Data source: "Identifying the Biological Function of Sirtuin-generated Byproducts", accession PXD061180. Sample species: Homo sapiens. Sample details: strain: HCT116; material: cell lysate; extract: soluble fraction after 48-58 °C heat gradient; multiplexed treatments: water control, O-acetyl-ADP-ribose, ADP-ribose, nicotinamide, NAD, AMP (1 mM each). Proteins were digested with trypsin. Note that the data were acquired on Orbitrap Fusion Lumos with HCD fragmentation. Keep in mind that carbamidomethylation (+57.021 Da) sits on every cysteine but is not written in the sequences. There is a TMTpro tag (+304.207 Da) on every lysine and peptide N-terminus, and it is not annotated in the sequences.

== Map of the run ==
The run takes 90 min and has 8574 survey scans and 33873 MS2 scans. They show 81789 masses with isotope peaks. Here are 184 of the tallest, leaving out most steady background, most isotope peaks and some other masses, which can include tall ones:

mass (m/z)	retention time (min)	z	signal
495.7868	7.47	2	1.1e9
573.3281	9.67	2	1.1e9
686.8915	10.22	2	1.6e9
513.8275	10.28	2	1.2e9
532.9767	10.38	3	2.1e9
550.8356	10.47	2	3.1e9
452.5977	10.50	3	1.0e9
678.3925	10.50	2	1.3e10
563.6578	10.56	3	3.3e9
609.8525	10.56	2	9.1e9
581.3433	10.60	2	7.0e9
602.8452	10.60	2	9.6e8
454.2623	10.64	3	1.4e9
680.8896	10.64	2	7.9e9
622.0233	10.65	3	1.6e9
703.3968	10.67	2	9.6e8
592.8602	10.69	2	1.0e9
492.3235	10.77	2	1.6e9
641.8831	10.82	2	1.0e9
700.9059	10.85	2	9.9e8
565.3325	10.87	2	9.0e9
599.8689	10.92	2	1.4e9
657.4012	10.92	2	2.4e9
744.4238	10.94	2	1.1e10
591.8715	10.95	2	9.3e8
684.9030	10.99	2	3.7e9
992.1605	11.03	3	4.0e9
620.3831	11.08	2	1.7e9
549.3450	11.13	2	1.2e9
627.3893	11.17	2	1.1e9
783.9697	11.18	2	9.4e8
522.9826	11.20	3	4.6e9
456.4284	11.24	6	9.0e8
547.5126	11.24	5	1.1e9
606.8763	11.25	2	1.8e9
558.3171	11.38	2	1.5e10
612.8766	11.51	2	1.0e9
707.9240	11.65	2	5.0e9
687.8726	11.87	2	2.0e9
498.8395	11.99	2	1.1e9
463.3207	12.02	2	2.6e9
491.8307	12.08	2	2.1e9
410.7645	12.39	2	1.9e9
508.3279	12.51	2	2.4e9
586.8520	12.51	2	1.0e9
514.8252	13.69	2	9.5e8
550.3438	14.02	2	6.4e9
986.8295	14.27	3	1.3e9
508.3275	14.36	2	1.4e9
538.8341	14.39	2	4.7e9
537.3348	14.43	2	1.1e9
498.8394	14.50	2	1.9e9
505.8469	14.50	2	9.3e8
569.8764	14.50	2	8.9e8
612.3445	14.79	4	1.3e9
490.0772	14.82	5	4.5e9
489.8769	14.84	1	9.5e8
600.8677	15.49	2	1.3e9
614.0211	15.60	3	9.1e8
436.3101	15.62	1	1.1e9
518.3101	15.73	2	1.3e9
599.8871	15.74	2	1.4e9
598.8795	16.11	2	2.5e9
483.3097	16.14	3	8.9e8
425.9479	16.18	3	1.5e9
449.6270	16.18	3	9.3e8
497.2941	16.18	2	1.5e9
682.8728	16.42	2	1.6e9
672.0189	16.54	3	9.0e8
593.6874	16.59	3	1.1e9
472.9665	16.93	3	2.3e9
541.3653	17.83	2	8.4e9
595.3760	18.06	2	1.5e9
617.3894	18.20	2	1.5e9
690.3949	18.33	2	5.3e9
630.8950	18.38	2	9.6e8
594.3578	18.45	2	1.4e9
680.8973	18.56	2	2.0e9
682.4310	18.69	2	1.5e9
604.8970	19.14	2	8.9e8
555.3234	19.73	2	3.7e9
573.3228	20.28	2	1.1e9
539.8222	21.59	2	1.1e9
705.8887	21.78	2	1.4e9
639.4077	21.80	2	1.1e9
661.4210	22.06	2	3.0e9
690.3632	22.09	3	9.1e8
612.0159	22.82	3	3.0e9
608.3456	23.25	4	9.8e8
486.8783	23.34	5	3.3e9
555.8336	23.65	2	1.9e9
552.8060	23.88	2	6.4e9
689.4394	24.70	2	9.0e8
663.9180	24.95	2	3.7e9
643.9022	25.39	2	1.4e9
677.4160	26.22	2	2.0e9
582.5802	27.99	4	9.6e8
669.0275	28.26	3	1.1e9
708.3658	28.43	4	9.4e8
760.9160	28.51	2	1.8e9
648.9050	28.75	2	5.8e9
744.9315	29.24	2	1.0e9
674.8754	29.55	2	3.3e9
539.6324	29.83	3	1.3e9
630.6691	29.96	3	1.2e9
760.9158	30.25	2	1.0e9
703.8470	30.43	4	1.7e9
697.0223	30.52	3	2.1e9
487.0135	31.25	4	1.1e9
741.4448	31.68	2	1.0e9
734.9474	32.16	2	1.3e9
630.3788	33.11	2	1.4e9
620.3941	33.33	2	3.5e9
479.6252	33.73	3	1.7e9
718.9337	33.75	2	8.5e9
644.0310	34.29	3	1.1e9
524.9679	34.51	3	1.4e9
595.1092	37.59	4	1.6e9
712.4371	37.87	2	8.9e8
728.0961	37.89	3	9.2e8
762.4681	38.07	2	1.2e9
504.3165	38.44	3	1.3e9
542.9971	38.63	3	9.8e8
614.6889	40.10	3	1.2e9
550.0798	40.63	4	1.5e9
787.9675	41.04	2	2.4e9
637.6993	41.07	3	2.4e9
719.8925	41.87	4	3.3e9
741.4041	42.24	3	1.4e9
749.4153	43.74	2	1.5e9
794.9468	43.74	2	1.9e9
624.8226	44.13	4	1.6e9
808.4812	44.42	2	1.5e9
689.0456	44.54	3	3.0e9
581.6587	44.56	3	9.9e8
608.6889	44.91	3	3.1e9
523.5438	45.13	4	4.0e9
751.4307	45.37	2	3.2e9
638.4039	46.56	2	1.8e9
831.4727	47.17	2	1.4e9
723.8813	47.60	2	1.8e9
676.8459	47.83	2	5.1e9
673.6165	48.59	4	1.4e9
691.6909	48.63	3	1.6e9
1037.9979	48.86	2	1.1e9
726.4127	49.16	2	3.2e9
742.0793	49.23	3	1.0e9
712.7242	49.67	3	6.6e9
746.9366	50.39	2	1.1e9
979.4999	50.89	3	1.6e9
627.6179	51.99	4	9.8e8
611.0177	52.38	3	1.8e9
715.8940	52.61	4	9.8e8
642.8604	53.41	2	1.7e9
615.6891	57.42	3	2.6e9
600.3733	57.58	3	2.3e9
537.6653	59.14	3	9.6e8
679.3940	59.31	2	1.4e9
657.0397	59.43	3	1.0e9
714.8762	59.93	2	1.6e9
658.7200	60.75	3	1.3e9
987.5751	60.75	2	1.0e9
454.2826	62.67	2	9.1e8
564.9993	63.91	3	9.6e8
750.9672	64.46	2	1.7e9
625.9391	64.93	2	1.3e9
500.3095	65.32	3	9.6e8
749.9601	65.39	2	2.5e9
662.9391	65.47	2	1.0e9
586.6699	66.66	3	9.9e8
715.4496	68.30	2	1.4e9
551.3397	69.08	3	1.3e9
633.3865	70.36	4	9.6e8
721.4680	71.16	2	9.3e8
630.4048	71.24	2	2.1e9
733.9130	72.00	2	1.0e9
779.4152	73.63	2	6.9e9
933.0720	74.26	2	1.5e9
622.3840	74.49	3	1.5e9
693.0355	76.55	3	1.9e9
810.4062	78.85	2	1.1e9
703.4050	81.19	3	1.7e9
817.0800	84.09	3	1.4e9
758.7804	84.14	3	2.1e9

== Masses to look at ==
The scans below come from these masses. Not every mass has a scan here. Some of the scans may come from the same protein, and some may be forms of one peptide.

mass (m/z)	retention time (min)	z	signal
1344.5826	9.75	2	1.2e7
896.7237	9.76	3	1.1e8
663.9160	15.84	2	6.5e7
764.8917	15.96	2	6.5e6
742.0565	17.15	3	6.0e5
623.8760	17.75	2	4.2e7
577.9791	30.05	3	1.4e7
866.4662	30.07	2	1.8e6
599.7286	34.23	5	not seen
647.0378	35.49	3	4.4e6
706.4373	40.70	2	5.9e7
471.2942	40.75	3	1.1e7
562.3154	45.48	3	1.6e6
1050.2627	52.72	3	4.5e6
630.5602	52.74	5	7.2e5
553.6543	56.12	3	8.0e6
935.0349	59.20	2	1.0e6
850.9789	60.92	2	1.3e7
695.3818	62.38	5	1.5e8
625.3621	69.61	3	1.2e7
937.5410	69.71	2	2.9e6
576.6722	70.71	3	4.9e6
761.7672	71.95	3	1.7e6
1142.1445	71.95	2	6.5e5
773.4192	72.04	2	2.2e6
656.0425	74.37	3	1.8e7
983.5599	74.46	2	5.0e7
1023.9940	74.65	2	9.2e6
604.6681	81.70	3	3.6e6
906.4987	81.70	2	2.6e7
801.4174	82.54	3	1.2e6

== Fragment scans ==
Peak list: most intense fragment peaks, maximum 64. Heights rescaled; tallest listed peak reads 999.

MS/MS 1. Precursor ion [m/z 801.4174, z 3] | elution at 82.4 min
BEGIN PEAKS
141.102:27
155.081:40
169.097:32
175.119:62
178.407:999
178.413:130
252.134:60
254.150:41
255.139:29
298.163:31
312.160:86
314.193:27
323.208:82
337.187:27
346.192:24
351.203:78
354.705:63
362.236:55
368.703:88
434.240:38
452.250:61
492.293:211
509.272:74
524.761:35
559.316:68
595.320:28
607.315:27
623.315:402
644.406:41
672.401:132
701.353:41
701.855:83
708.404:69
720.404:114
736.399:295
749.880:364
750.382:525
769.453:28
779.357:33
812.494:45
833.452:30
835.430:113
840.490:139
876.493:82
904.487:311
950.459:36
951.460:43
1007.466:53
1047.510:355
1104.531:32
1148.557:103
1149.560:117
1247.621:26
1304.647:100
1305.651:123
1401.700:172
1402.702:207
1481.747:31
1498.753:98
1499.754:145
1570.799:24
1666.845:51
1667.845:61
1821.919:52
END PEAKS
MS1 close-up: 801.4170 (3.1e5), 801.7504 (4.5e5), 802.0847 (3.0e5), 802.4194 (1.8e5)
Interpretation: GM(+15.99)NLPAPPGVTPDDLDAFVR (confidence 99%)
Fragment annotation: 175.119 = y1, 492.293 = y4, 607.315 = y5, 720.404 = y6, 835.430 = y7, 950.459 = y8, 1047.510 = y9, 1148.557 = y10, 1247.621 = y11, 1304.647 = y12, 1401.700 = y13, 701.353 = y13^2, 1498.753 = y14, 749.880 = y14^2, 1666.845 = y16, 362.236 = b1, 509.272 = b2, 623.315 = b3, 736.399 = b4, 833.452 = b5, 904.487 = b6, 559.316 = b3-64, 672.401 = b4-64, 769.453 = b5-64, 840.490 = b6-64, 595.320 = a3, 708.404 = a4, 876.493 = a6, 141.102 = internal PA-28, 155.081 = internal PG, 169.097 = internal PA, 252.134 = internal PPG, 254.150 = internal PGV, 351.203 = internal PPGV, 452.250 = internal PPGVT, 750.382 = y14^2 13C, 951.460 = y8 13C, 1149.560 = y10 13C, 1305.651 = y12 13C, 1402.702 = y13 13C, 1499.754 = y14 13C, 1667.845 = y16 13C

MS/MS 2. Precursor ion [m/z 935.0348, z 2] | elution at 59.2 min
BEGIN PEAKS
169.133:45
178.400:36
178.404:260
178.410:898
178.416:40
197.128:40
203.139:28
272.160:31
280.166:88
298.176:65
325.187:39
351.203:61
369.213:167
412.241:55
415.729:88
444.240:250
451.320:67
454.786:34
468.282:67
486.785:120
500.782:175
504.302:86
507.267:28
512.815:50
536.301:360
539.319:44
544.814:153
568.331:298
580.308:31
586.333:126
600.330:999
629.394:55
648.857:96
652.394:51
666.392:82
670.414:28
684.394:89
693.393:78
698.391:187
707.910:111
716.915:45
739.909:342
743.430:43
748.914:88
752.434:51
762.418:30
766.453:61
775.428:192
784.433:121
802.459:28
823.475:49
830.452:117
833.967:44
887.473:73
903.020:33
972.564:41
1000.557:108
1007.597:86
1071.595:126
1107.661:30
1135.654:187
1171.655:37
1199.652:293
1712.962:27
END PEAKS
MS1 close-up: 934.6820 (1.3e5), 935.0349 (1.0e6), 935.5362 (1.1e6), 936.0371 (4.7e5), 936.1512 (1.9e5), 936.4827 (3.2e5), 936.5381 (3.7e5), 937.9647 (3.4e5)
Interpretation: M(+15.99)QLHGIAQPVTAVAL (confidence 99%)
Fragment annotation: 203.139 = y2, 670.414 = y7, 580.308 = b2, 693.393 = b3, 830.452 = b4, 887.473 = b5, 1000.557 = b6, 1071.595 = b7, 536.301 = b7^2, 1199.652 = b8, 600.330 = b8^2, 648.857 = b9^2, 698.391 = b10^2, 748.914 = b11^2, 784.433 = b12^2, 833.967 = b13^2, 629.394 = b3-64, 766.453 = b4-64, 823.475 = b5-64, 1007.597 = b7-64, 1135.654 = b8-64, 739.909 = b11-18^2, 775.428 = b12-18^2, 802.459 = a4, 972.564 = a6, 1171.655 = a8, 169.133 = internal PV-28, 197.128 = internal PV, 272.160 = internal VTA, 280.166 = internal PVT-18, 298.176 = internal PVT, 325.187 = internal QPV, 369.213 = internal PVTA, 468.282 = internal PVTAV, 539.319 = internal PVTAVA

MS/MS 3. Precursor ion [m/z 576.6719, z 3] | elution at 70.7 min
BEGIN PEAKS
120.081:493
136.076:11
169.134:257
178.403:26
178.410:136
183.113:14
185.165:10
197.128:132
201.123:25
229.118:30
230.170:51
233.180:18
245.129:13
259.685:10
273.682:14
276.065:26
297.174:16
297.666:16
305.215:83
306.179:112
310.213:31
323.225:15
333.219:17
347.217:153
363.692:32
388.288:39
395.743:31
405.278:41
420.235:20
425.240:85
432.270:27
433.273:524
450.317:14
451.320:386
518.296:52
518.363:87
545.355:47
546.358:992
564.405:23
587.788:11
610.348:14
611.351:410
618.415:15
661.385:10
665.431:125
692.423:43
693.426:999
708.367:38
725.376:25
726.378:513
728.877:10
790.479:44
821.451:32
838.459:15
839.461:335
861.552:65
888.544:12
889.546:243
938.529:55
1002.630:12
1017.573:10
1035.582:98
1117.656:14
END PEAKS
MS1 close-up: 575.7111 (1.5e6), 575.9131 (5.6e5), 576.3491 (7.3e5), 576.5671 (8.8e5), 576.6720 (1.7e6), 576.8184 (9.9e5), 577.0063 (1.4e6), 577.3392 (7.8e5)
Interpretation: QIFPVLDCK (confidence 99%)
Fragment annotation: 451.320 = y1, 611.351 = y2, 306.179 = y2^2, 726.378 = y3, 363.692 = y3^2, 839.461 = y4, 420.235 = y4^2, 938.529 = y5, 1035.582 = y6, 518.296 = y6^2, 433.273 = b1, 546.358 = b2, 693.426 = b3, 790.479 = b4, 889.546 = b5, 1002.630 = b6, 1117.656 = b7, 297.666 = y2-17^2, 708.367 = y3-18, 821.451 = y4-18, 1017.573 = y6-18, 405.278 = a1, 518.363 = a2, 665.431 = a3, 861.552 = a5, 169.134 = internal PV-28, 197.128 = internal PV, 201.123 = internal LD-28, 229.118 = internal LD, 245.129 = internal FP, 276.065 = internal DC, 310.213 = internal PVL, 425.240 = internal PVLD, 120.081 = imm. F, 305.215 = cleaved tag

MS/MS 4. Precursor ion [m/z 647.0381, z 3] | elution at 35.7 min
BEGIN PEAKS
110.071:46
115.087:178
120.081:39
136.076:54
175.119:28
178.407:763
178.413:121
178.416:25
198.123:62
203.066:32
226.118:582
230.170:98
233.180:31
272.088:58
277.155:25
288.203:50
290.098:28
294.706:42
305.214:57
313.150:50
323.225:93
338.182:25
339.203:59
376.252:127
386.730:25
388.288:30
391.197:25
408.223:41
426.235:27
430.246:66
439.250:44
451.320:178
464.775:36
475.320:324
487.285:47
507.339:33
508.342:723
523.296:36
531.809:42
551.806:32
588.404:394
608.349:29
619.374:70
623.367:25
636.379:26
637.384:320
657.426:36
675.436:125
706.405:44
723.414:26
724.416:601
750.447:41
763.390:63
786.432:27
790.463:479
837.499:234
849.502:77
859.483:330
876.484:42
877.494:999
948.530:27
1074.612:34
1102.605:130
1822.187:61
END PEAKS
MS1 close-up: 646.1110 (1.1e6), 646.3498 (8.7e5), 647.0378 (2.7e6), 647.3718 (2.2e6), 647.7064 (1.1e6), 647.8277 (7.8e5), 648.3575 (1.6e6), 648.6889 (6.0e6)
Interpretation: AVLSDSPQLSEGK (confidence 99%)
Fragment annotation: 451.320 = y1, 508.342 = y2, 637.384 = y3, 724.416 = y4, 837.499 = y5, 531.809 = y7^2, 376.252 = b1, 475.320 = b2, 588.404 = b3, 675.436 = b4, 790.463 = b5, 877.494 = b6, 1102.605 = b8, 619.374 = y3-18, 706.405 = y4-18, 948.530 = y6-17, 523.296 = y7-17^2, 657.426 = b4-18, 859.483 = b6-18, 849.502 = a6, 1074.612 = a8, 198.123 = internal PQ-28, 203.066 = internal SD, 226.118 = internal PQ, 272.088 = internal SDS-18, 290.098 = internal SDS, 313.150 = internal SPQ, 339.203 = internal PQL, 426.235 = internal SPQL, 305.214 = cleaved tag

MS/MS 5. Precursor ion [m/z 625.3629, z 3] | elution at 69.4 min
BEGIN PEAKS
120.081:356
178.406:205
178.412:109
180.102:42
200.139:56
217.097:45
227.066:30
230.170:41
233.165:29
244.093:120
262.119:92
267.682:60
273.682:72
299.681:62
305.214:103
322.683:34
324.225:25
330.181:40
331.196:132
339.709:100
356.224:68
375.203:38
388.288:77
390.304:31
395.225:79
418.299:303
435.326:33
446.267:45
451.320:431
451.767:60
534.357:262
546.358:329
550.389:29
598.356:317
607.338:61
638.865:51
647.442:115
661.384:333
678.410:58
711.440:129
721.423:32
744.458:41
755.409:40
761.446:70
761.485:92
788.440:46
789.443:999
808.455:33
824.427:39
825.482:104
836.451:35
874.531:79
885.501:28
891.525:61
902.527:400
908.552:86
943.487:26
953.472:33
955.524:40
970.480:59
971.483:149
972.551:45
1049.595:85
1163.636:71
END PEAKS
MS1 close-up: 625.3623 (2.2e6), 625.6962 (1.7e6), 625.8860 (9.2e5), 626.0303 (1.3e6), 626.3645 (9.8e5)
Interpretation: LQDQIFNLM(+15.99)K (confidence 99%)
Fragment annotation: 451.320 = y1, 598.356 = y2, 299.681 = y2^2, 711.440 = y3, 356.224 = y3^2, 825.482 = y4, 972.551 = y5, 418.299 = b1, 546.358 = b2, 661.384 = b3, 789.443 = b4, 902.527 = b5, 1049.595 = b6, 1163.636 = b7, 534.357 = y2-64, 267.682 = y2-64^2, 647.442 = y3-64, 324.225 = y3-64^2, 761.485 = y4-64, 808.455 = y4-17, 908.552 = y5-64, 955.524 = y5-17, 885.501 = b5-17, 390.304 = a1, 761.446 = a4, 874.531 = a5, 244.093 = internal QD, 262.119 = internal FN, 375.203 = internal IFN, 120.081 = imm. F, 305.214 = cleaved tag

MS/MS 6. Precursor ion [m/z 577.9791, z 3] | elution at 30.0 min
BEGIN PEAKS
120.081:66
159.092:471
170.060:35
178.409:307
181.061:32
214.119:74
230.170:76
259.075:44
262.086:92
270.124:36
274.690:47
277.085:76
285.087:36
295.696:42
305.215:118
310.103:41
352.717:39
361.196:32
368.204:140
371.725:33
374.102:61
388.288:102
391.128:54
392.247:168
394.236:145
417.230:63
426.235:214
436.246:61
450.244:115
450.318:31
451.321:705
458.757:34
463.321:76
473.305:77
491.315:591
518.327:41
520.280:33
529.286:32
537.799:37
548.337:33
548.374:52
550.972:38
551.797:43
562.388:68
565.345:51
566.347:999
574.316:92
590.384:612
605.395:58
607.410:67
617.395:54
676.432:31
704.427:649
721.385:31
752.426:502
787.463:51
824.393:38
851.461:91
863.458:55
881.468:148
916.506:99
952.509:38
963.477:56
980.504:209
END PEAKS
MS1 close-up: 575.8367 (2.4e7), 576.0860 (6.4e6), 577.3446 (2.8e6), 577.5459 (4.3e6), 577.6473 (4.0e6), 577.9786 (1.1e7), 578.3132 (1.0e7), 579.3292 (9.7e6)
Interpretation: SVVNM(+15.99)EWDK (confidence 99%)
Fragment annotation: 451.321 = y1, 566.347 = y2, 752.426 = y3, 881.468 = y4, 392.247 = b1, 491.315 = b2, 590.384 = b3, 704.427 = b4, 851.461 = b5, 980.504 = b6, 548.337 = y2-18, 368.204 = y3-17^2, 863.458 = y4-18, 473.305 = b2-18, 787.463 = b5-64, 916.506 = b6-64, 963.477 = b6-17, 463.321 = a2, 562.388 = a3, 676.432 = a4, 952.509 = a6, 214.119 = internal VN, 259.075 = internal M(+15.99)E-18, 262.086 = internal NM(+15.99), 277.085 = internal M(+15.99)E, 391.128 = internal NM(+15.99)E, 159.092 = imm. W, 305.215 = cleaved tag

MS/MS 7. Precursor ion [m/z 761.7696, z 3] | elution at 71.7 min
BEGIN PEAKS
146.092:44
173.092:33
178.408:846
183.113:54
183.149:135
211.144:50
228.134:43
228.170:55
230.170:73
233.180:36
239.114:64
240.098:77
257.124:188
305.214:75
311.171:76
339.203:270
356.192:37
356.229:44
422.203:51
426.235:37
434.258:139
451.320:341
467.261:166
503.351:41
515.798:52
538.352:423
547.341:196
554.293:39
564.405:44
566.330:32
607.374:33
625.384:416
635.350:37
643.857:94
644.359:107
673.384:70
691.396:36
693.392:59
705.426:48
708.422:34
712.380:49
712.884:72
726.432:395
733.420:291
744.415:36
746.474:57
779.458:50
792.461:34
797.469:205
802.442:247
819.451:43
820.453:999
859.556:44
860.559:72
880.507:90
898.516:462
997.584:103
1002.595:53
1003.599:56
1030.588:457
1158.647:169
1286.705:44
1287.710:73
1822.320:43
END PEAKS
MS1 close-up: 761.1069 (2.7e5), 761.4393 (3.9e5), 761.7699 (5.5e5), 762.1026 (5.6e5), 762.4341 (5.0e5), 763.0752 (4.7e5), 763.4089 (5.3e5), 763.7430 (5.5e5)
Interpretation: ELWSPIQQVTATSSK (confidence 99%)
Fragment annotation: 451.320 = y1, 538.352 = y2, 625.384 = y3, 726.432 = y4, 797.469 = y5, 898.516 = y6, 997.584 = y7, 434.258 = b1, 547.341 = b2, 733.420 = b3, 820.453 = b4, 1030.588 = b6, 1158.647 = b7, 1286.705 = b8, 607.374 = y3-18, 708.422 = y4-18, 779.458 = y5-18, 880.507 = y6-18, 802.442 = b4-18, 705.426 = a3, 792.461 = a4, 1002.595 = a6, 173.092 = internal TA, 183.149 = internal PI-28, 211.144 = internal PI, 228.134 = internal QV, 257.124 = internal QQ, 339.203 = internal PIQ, 356.192 = internal QQV, 426.235 = internal SPIQ, 467.261 = internal PIQQ, 566.330 = internal PIQQV, 305.214 = cleaved tag, 1003.599 = a6 13C

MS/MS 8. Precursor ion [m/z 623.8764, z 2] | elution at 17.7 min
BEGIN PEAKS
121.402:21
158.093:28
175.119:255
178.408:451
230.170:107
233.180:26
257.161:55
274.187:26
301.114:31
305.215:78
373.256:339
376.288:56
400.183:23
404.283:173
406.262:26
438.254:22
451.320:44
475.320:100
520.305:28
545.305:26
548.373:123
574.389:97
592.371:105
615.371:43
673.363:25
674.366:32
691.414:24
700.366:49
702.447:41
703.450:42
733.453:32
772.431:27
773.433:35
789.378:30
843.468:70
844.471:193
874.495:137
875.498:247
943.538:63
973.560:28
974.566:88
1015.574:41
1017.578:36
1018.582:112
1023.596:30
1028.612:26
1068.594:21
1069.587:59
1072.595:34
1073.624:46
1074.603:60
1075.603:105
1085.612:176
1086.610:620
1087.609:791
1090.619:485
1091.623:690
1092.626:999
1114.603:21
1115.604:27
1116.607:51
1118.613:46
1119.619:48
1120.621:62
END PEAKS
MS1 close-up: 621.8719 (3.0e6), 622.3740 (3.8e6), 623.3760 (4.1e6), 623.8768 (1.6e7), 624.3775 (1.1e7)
Interpretation: VAVQGDVVR (confidence 99%)
Fragment annotation: 175.119 = y1, 274.187 = y2, 373.256 = y3, 545.305 = y5, 673.363 = y6, 772.431 = y7, 843.468 = y8, 404.283 = b1, 475.320 = b2, 574.389 = b3, 702.447 = b4, 874.495 = b6, 973.560 = b7, 158.093 = y1-17, 257.161 = y2-17, 376.288 = a1, 305.215 = cleaved tag

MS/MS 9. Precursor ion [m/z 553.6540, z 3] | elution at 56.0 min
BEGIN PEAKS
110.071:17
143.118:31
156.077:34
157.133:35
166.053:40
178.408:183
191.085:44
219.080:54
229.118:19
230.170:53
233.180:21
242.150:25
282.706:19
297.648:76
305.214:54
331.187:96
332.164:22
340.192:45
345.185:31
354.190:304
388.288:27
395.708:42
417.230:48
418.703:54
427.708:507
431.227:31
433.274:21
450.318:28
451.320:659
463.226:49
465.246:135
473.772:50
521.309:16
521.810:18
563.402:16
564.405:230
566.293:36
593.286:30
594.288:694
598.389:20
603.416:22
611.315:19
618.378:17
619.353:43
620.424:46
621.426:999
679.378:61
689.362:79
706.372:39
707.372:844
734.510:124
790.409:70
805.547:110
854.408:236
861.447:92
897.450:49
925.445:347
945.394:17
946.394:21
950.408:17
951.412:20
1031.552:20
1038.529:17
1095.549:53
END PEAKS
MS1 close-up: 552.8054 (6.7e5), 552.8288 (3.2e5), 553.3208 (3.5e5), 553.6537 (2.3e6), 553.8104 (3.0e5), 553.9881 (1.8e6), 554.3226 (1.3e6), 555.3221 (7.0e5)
Interpretation: CELM(+15.99)ALGLK (confidence 99%)
Fragment annotation: 451.320 = y1, 564.405 = y2, 282.706 = y2^2, 621.426 = y3, 734.510 = y4, 805.547 = y5, 465.246 = b1, 594.288 = b2, 707.372 = b3, 854.408 = b4, 925.445 = b5, 1038.529 = b6, 1095.549 = b7, 603.416 = y3-18, 689.362 = b3-18, 790.409 = b4-64, 861.447 = b5-64, 1031.552 = b7-64, 566.293 = a2, 679.378 = a3, 897.450 = a5, 191.085 = internal M(+15.99)A-28, 219.080 = internal M(+15.99)A, 242.150 = internal ALG, 332.164 = internal LM(+15.99)A, 305.214 = cleaved tag

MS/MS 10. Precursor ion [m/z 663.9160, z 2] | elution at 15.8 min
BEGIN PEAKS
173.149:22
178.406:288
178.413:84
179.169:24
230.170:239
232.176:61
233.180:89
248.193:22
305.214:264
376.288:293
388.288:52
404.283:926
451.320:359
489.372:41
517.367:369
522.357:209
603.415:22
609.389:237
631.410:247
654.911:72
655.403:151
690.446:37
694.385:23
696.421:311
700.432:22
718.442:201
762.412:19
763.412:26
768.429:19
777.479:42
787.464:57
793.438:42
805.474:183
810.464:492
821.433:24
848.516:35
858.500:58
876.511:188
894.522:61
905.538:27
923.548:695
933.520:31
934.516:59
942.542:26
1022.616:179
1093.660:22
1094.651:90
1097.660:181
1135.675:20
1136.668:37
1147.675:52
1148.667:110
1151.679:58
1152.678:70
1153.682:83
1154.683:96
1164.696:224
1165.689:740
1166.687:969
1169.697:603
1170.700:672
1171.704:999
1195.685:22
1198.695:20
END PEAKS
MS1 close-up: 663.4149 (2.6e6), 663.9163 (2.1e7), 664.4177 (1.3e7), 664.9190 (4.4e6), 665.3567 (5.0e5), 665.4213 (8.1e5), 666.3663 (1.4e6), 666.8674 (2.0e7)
Interpretation: VINSSAK (confidence 80%); alternatively VLNSSAK (confidence 15%)
The I/L forms fit the peaks equally well.
Fragment annotation, taking the likeliest candidate: 451.320 = y1, 522.357 = y2, 609.389 = y3, 696.421 = y4, 810.464 = y5, 923.548 = y6, 404.283 = b1, 517.367 = b2, 631.410 = b3, 718.442 = b4, 805.474 = b5, 876.511 = b6, 793.438 = y5-17, 905.538 = y6-18, 700.432 = b4-18, 787.464 = b5-18, 858.500 = b6-18, 376.288 = a1, 489.372 = a2, 603.415 = a3, 690.446 = a4, 777.479 = a5, 848.516 = a6, 654.911 = p-18^2, 655.403 = p-17^2, 305.214 = cleaved tag

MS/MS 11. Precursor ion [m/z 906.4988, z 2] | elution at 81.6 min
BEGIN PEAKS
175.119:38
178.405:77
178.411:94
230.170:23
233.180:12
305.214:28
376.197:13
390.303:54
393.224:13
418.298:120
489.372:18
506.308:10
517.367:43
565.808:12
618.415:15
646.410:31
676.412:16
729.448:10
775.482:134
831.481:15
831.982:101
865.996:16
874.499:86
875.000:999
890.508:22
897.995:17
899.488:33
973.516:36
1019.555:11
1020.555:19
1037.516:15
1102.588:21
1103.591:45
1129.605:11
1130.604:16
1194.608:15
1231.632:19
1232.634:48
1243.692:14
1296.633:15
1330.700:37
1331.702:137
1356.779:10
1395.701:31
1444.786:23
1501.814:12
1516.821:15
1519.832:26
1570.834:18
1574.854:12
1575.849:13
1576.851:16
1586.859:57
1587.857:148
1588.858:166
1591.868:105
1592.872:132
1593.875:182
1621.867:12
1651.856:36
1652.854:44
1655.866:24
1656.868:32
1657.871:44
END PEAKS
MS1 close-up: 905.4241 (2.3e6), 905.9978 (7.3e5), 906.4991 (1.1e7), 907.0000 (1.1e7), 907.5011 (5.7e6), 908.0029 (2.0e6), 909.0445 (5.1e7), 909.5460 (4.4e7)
Interpretation: IVEM(+15.99)EDVGLLFAR (confidence 99%)
Fragment annotation: 175.119 = y1, 393.224 = y3, 506.308 = y4, 676.412 = y6, 775.482 = y7, 890.508 = y8, 1019.555 = y9, 418.298 = b1, 517.367 = b2, 646.410 = b3, 1037.516 = b6, 376.197 = y3-17, 1102.588 = y10-64, 1231.632 = y11-64, 1330.700 = y12-64, 729.448 = b4-64, 973.516 = b6-64, 1129.605 = b8-64, 390.303 = a1, 489.372 = a2, 618.415 = a3, 874.499 = p-64^2, 305.214 = cleaved tag

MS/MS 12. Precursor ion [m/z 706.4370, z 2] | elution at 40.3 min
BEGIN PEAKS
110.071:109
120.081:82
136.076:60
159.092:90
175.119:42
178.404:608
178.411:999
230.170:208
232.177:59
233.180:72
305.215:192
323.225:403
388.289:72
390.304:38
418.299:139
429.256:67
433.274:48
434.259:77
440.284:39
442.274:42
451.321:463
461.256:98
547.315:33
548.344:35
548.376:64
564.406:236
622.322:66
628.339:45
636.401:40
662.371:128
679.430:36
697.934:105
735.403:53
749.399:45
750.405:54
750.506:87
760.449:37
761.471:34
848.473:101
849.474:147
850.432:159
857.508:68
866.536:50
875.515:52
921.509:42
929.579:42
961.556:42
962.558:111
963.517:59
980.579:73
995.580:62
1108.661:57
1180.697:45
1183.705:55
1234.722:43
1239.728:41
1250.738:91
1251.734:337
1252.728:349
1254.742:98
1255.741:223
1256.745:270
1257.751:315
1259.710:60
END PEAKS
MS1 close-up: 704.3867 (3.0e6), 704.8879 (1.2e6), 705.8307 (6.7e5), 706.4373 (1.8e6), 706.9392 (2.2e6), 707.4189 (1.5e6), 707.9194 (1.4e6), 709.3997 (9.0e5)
Interpretation: LEDSVLK (confidence 99%)
Fragment annotation: 451.321 = y1, 564.406 = y2, 750.506 = y4, 433.274 = y5^2, 418.299 = b1, 662.371 = b3, 749.399 = b4, 848.473 = b5, 961.556 = b6, 390.304 = a1, 305.215 = cleaved tag
Probable co-eluting peptide: EGMIDIK, 2+, precursor 707.42. Ions: 622.322 = b3, 679.430 = y3, 735.403 = b4, 850.432 = b5, 963.517 = b6, 980.579 = y6

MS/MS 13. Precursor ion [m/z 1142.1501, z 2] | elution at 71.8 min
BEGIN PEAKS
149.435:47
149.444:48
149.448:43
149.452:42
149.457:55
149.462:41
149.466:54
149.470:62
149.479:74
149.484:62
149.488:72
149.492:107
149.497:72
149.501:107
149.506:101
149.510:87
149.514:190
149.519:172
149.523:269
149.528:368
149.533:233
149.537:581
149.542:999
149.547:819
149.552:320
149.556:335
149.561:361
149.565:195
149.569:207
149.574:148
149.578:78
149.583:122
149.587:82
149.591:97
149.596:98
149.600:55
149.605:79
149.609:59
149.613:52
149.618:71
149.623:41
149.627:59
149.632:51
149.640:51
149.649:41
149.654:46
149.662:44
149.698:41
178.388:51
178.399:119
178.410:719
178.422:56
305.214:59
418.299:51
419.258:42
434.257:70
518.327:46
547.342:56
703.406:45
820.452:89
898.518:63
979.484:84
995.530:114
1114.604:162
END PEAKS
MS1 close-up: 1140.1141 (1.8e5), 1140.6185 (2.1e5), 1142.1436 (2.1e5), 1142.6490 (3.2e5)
Same neutral mass as scan 7, at another charge and at about the same time. Shared peaks include that scan's b1, b2, b4 and y6.
Interpretation: ELWSPIQQVTATSSK (confidence 90%)
Fragment annotation: 898.518 = y6, 434.257 = b1, 547.342 = b2, 820.452 = b4, 305.214 = cleaved tag

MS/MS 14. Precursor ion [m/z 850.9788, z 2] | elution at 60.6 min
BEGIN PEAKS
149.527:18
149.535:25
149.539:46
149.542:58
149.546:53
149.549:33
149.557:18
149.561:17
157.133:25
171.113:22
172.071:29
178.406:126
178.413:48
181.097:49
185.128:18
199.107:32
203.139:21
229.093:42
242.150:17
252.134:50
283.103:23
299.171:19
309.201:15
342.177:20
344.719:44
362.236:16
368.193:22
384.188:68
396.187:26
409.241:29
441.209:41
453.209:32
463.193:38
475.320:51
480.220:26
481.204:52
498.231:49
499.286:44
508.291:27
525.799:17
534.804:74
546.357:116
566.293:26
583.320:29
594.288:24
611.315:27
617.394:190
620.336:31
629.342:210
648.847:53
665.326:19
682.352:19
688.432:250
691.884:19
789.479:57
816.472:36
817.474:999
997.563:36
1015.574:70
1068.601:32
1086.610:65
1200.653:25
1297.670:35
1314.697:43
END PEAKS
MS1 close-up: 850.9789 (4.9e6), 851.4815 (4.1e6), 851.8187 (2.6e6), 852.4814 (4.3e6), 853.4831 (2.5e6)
Interpretation: GLAAAEPTANGGLALA (confidence 99%)
Fragment annotation: 203.139 = y2, 362.236 = b1, 475.320 = b2, 546.357 = b3, 617.394 = b4, 688.432 = b5, 817.474 = b6, 1015.574 = b8, 1086.610 = b9, 1200.653 = b10, 1314.697 = b12, 185.128 = y2-18, 997.563 = b8-18, 1068.601 = b9-18, 1297.670 = b12-17, 789.479 = a6, 171.113 = internal GL, 172.071 = internal NG, 181.097 = internal PT-18, 199.107 = internal PT, 229.093 = internal NGG, 242.150 = internal GLA, 299.171 = internal GGLA, 342.177 = internal NGGL, 384.188 = internal PTAN, 441.209 = internal PTANG, 498.231 = internal PTANGG

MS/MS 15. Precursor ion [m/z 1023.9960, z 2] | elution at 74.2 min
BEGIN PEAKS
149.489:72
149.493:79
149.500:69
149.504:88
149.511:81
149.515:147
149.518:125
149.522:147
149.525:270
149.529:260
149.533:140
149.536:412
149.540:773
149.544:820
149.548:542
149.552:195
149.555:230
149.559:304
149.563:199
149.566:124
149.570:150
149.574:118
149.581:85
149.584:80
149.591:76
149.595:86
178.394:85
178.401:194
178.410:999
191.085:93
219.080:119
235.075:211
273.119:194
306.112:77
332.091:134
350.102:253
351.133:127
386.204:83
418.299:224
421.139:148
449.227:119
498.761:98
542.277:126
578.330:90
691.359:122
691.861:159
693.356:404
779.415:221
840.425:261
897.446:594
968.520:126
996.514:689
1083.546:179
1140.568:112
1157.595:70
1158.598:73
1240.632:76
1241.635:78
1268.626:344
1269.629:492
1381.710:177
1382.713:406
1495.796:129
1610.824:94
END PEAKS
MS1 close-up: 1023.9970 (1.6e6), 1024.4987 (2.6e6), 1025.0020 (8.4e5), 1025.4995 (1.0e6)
Interpretation: LCDFGVSGQLIDSM(+15.99)AN (confidence 99%)
Fragment annotation: 351.133 = y3, 418.299 = b1, 578.330 = b2, 693.356 = b3, 840.425 = b4, 897.446 = b5, 996.514 = b6, 1083.546 = b7, 1140.568 = b8, 1268.626 = b9, 1381.710 = b10, 421.139 = y4-17, 968.520 = a6, 1240.632 = a9, 273.119 = internal SGQ, 306.112 = internal SM(+15.99)A, 332.091 = internal DSM(+15.99)-18, 350.102 = internal DSM(+15.99), 386.204 = internal SGQL, 1241.635 = a9 13C, 1269.629 = b9 13C

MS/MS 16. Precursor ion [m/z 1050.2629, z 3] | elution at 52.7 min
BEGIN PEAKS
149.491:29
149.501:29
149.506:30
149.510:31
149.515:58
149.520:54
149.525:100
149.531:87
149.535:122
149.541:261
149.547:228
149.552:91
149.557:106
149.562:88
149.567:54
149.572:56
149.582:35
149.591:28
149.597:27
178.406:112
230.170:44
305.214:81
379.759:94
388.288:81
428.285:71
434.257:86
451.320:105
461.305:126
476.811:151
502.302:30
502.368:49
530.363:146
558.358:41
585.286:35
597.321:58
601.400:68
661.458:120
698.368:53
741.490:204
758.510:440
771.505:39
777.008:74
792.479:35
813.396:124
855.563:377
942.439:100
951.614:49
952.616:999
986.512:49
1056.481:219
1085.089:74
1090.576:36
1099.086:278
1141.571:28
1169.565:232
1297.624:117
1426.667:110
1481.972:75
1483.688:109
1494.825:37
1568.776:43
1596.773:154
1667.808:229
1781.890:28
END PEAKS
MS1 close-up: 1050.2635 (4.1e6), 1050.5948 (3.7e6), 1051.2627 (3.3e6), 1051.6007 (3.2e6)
Interpretation: EYTDENIQEGLAPKPPPPIK (confidence 99%)
Fragment annotation: 451.320 = y1, 661.458 = y3, 758.510 = y4, 379.759 = y4^2, 855.563 = y5, 428.285 = y5^2, 952.616 = y6, 476.811 = y6^2, 1481.972 = y8, 741.490 = y8^2, 777.008 = y9^2, 434.257 = b1, 597.321 = b2, 698.368 = b3, 813.396 = b4, 942.439 = b5, 1056.481 = b6, 1169.565 = b7, 1297.624 = b8, 1426.667 = b9, 1483.688 = b10, 1596.773 = b11, 1667.808 = b12, 1099.086 = b14^2, 1090.576 = b14-17^2, 1141.571 = a7, 1568.776 = a11, 502.302 = internal PPPPI, 502.368 = internal PK-28, 530.363 = internal PK, 601.400 = internal APK, 305.214 = cleaved tag

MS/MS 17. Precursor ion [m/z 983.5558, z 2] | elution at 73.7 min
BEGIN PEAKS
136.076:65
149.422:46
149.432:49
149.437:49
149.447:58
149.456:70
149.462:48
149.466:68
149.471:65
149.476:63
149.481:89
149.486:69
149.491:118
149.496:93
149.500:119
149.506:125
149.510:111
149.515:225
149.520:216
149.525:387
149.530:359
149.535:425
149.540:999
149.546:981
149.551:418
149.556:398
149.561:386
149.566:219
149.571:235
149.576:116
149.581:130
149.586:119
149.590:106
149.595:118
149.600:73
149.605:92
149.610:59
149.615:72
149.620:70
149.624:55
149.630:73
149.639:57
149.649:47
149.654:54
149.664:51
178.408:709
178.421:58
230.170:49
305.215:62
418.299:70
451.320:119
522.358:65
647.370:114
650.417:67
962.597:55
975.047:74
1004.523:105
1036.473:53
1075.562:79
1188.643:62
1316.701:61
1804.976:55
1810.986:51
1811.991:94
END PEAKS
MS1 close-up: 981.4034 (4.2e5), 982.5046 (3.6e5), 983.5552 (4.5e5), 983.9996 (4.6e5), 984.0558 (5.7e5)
Interpretation: LNDLEDALQQAK (confidence 90%)
Fragment annotation: 451.320 = y1, 522.358 = y2, 650.417 = y3, 962.597 = y6, 418.299 = b1, 647.370 = b3, 1004.523 = b6, 1075.562 = b7, 1188.643 = b8, 1316.701 = b9, 975.047 = p-17^2, 305.215 = cleaved tag

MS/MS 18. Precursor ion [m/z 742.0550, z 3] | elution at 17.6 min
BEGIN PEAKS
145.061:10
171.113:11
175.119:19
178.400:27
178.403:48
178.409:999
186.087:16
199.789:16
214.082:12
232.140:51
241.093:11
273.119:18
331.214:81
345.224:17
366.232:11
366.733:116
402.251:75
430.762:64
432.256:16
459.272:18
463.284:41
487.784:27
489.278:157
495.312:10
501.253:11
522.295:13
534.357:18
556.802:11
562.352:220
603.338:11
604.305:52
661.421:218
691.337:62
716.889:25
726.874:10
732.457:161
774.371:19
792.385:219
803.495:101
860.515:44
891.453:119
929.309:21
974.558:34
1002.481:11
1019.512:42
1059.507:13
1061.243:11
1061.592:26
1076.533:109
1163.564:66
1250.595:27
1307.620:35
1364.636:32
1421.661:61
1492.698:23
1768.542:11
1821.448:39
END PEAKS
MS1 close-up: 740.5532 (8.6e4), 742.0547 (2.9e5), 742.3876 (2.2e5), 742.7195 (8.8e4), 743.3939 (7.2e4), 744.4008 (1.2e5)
Interpretation: SAVVAAGGGSSGQVTSN(+0.98)GSIGR (confidence 99%)
Fragment annotation: 175.119 = y1, 232.140 = y2, 345.224 = y3, 432.256 = y4, 489.278 = y5, 604.305 = y6, 691.337 = y7, 792.385 = y8, 891.453 = y9, 1019.512 = y10, 1076.533 = y11, 1163.564 = y12, 1250.595 = y13, 1307.620 = y14, 1364.636 = y15, 1421.661 = y16, 1492.698 = y17, 463.284 = b2, 562.352 = b3, 661.421 = b4, 732.457 = b5, 803.495 = b6, 860.515 = b7, 974.558 = b9, 1061.592 = b10, 774.371 = y8-18, 1002.481 = y10-17, 501.253 = y10-18^2, 1059.507 = y11-17, 534.357 = a3, 145.061 = internal GS, 171.113 = internal AV, 186.087 = internal GQ, 273.119 = internal SGQ

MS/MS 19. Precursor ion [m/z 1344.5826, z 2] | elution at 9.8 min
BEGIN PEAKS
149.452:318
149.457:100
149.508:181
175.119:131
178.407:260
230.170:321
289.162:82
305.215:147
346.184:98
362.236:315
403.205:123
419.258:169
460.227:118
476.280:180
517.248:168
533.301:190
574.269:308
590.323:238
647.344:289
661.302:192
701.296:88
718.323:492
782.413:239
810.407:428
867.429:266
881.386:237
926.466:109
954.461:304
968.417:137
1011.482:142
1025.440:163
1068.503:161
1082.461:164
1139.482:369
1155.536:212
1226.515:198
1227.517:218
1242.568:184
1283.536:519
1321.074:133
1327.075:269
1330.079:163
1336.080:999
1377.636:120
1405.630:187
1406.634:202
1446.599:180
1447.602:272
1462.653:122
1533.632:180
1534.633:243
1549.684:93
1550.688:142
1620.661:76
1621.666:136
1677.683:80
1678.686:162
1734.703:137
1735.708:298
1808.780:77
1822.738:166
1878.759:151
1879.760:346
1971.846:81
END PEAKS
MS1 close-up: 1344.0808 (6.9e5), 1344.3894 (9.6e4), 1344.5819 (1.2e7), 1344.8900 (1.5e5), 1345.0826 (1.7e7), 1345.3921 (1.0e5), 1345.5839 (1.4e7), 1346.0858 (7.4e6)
Interpretation: GGGGGGYGSGGSSYGSGGGSYGSGGGGGGGR (confidence 99%)
Fragment annotation: 175.119 = y1, 289.162 = y3, 346.184 = y4, 403.205 = y5, 460.227 = y6, 517.248 = y7, 574.269 = y8, 661.302 = y9, 718.323 = y10, 881.386 = y11, 968.417 = y12, 1025.440 = y13, 1082.461 = y14, 1139.482 = y15, 1226.515 = y16, 1283.536 = y17, 1446.599 = y18, 1533.632 = y19, 1620.661 = y20, 1677.683 = y21, 1734.703 = y22, 1878.759 = y24, 362.236 = b1, 419.258 = b2, 476.280 = b3, 533.301 = b4, 590.323 = b5, 647.344 = b6, 810.407 = b7, 867.429 = b8, 954.461 = b9, 1011.482 = b10, 1068.503 = b11, 1155.536 = b12, 1242.568 = b13, 1405.630 = b14, 1462.653 = b15, 1549.684 = b16, 701.296 = y10-17, 782.413 = a7, 926.466 = a9, 1377.636 = a14, 1336.080 = p-17^2, 305.215 = cleaved tag, 1227.517 = y16 13C, 1406.634 = b14 13C, 1447.602 = y18 13C, 1534.633 = y19 13C, 1550.688 = b16 13C, 1621.666 = y20 13C, 1678.686 = y21 13C

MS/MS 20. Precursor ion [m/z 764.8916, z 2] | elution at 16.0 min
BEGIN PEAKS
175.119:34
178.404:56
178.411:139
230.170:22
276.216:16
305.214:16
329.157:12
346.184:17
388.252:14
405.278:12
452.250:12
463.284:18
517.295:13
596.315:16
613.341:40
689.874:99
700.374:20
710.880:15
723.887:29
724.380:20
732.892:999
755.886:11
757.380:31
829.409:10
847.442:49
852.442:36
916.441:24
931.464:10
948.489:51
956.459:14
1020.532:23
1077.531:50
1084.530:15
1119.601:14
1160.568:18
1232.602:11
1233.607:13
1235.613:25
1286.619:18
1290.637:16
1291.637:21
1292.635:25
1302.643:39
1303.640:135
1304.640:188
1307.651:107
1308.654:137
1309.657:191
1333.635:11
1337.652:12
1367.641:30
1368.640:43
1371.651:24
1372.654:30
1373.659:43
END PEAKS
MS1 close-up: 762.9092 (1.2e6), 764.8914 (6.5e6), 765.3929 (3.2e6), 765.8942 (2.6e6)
Interpretation: M(+15.99)ETFSPAVGNR (confidence 90%)
Fragment annotation: 175.119 = y1, 346.184 = y3, 613.341 = y6, 700.374 = y7, 847.442 = y8, 948.489 = y9, 1077.531 = y10, 452.250 = b1, 829.409 = b4, 916.441 = b5, 1084.530 = b7, 329.157 = y3-17, 596.315 = y6-17, 931.464 = y9-17, 517.295 = b2-64, 852.442 = b5-64, 1020.532 = b7-64, 1119.601 = b8-64, 732.892 = p-64^2, 755.886 = p-18^2, 305.214 = cleaved tag

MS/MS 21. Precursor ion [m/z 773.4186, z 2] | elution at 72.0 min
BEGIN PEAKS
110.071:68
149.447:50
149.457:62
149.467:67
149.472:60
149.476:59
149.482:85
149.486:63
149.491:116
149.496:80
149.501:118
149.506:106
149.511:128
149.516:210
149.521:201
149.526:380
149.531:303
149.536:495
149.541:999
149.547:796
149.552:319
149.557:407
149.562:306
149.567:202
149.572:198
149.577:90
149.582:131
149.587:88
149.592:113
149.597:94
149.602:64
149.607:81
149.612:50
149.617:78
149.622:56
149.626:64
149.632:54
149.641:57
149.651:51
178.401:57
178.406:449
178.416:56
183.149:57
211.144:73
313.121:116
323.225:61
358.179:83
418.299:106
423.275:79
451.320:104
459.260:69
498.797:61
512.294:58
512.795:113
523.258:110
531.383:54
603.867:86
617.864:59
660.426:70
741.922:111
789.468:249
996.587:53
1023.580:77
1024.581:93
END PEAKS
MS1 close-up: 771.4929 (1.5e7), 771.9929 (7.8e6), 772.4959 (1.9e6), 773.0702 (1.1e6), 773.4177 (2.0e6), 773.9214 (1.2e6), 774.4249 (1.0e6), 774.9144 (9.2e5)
Interpretation: ILEEPHPLM(+15.99)F (confidence 60%)
Fragment annotation: 313.121 = y2, 523.258 = y4, 418.299 = b1, 531.383 = b2, 660.426 = b3, 789.468 = b4, 1023.580 = b6, 512.294 = b6^2, 459.260 = y4-64, 110.071 = imm. H, 1024.581 = b6 13C

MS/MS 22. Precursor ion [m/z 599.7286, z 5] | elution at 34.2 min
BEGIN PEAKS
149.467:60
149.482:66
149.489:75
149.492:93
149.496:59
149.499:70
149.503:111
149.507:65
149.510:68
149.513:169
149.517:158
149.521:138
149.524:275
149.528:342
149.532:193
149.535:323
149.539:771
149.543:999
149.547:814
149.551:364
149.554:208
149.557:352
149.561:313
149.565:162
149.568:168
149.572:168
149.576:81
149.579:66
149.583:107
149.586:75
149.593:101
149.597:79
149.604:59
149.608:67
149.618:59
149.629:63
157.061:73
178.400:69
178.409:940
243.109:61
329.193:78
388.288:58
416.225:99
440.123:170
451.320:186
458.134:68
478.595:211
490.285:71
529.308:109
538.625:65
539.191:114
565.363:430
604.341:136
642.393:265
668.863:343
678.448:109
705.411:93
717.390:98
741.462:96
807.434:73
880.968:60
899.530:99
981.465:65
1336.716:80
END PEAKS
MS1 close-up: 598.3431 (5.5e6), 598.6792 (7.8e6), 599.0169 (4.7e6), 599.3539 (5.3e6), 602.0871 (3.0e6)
Interpretation: HVLTSHIDEPPTQNQSDLLNK (confidence 90%)
Fragment annotation: 451.320 = y1, 565.363 = y2, 678.448 = y3, 490.285 = b6^2, 604.341 = b8^2, 1336.716 = b9, 668.863 = b9^2, 717.390 = b10^2, 478.595 = b10^3, 807.434 = b12-18^2

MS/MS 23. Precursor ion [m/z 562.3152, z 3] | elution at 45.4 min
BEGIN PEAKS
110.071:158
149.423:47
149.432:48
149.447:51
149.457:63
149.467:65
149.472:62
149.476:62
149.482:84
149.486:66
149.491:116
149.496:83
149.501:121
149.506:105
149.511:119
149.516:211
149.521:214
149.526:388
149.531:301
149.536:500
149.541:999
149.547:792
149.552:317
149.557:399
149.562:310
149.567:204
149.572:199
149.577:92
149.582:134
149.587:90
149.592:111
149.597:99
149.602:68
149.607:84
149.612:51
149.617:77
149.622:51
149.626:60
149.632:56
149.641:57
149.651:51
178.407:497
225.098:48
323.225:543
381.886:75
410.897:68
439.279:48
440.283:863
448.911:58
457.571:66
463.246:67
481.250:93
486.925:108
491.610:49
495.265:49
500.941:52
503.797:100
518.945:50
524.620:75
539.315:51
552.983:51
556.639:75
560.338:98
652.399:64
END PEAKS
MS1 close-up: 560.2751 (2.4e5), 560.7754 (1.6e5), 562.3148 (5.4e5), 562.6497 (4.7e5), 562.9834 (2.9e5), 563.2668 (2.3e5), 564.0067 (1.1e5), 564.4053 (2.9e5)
Interpretation: unknown

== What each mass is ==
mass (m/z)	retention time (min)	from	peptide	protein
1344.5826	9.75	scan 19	GGGGGGYGSGGSSYGSGGGSYGSGGGGGGGR	KRT1 (or a close relative), a contaminant
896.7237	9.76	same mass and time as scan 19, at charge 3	GGGGGGYGSGGSSYGSGGGSYGSGGGGGGGR	KRT1 (or a close relative), a contaminant
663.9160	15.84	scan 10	VINSSAK (I or L uncertain)	GABPA (or a close relative)
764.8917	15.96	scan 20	M(+15.99)ETFSPAVGNR	HAUS6
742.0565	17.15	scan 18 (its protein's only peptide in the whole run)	SAVVAAGGGSSGQVTSN(+0.98)GSIGR	CLPTM1 (rests on one peptide)
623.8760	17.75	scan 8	VAVQGDVVR	EPRS1
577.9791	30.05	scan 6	SVVNM(+15.99)EWDK	EPRS1
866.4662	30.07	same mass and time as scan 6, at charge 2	SVVNM(+15.99)EWDK	EPRS1
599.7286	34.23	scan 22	HVLTSHIDEPPTQNQSDLLNK	HAUS6
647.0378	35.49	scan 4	AVLSDSPQLSEGK	HAUS6
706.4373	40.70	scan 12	LEDSVLK	SDE2
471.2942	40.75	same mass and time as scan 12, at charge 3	LEDSVLK	SDE2
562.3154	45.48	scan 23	no label	-
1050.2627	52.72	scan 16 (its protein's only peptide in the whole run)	EYTDENIQEGLAPKPPPPIK	MED7 (rests on one peptide)
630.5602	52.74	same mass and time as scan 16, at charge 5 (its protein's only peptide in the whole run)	EYTDENIQEGLAPKPPPPIK	MED7 (rests on one peptide)
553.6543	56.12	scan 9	CELM(+15.99)ALGLK	SDE2
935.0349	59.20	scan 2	M(+15.99)QLHGIAQPVTAVAL	GABPA
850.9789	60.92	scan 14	GLAAAEPTANGGLALA	SLC1A5
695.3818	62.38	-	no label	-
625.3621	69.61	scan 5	LQDQIFNLM(+15.99)K	RGS10
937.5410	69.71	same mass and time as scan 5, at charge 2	LQDQIFNLM(+15.99)K	RGS10
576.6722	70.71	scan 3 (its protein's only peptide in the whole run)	QIFPVLDCK	SUPV3L1 (rests on one peptide)
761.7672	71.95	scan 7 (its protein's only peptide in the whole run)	ELWSPIQQVTATSSK	MRNIP (rests on one peptide)
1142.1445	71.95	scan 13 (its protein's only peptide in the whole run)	ELWSPIQQVTATSSK	MRNIP (rests on one peptide)
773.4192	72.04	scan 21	ILEEPHPLM(+15.99)F (uncertain)	RGS10, if the peptide is right
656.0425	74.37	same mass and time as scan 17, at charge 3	LNDLEDALQQAK	KRT1 (or a close relative), a contaminant
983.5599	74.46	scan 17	LNDLEDALQQAK	KRT1 (or a close relative), a contaminant
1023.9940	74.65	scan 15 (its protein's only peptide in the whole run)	LCDFGVSGQLIDSM(+15.99)AN	MAP2K2 (or a close relative) (rests on one peptide)
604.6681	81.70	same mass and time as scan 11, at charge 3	IVEM(+15.99)EDVGLLFAR	SLC1A5
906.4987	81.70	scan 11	IVEM(+15.99)EDVGLLFAR	SLC1A5
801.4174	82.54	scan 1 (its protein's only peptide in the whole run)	GM(+15.99)NLPAPPGVTPDDLDAFVR	CC2D1B (rests on one peptide)

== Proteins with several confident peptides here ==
- Scans 2 and 10: 2 peptides of GA-binding protein alpha chain (GABPA, Q06546). These scans cover residues 286-292 and 429-443 of its 454 residues. 1 of the peptides could also come from a close relative.
- Scans 4, 20 and 22: 3 peptides of HAUS augmin-like complex subunit 6 (HAUS6, Q7Z4H7). These scans cover residues 547-559, 669-689 and 711-721 of its 955 residues.
- Scans 6 and 8: 2 peptides of Bifunctional glutamate/proline--tRNA ligase (EPRS1, P07814). These scans cover residues 483-491 and 757-765 of its 1512 residues.
- Scans 9 and 12: 2 peptides of Splicing regulator SDE2 (SDE2, Q6IQ49). These scans cover residues 167-173 and 406-414 of its 451 residues.
- Scans 11 and 14: 2 peptides of Neutral amino acid transporter B(0) (SLC1A5, Q15758). These scans cover residues 11-26 and 289-301 of its 541 residues.
- Scans 17 and 19: 2 peptides of Keratin, type II cytoskeletal 1 (KRT1, P04264), a common contaminant. These scans cover residues 444-455 and 519-549 of its 644 residues.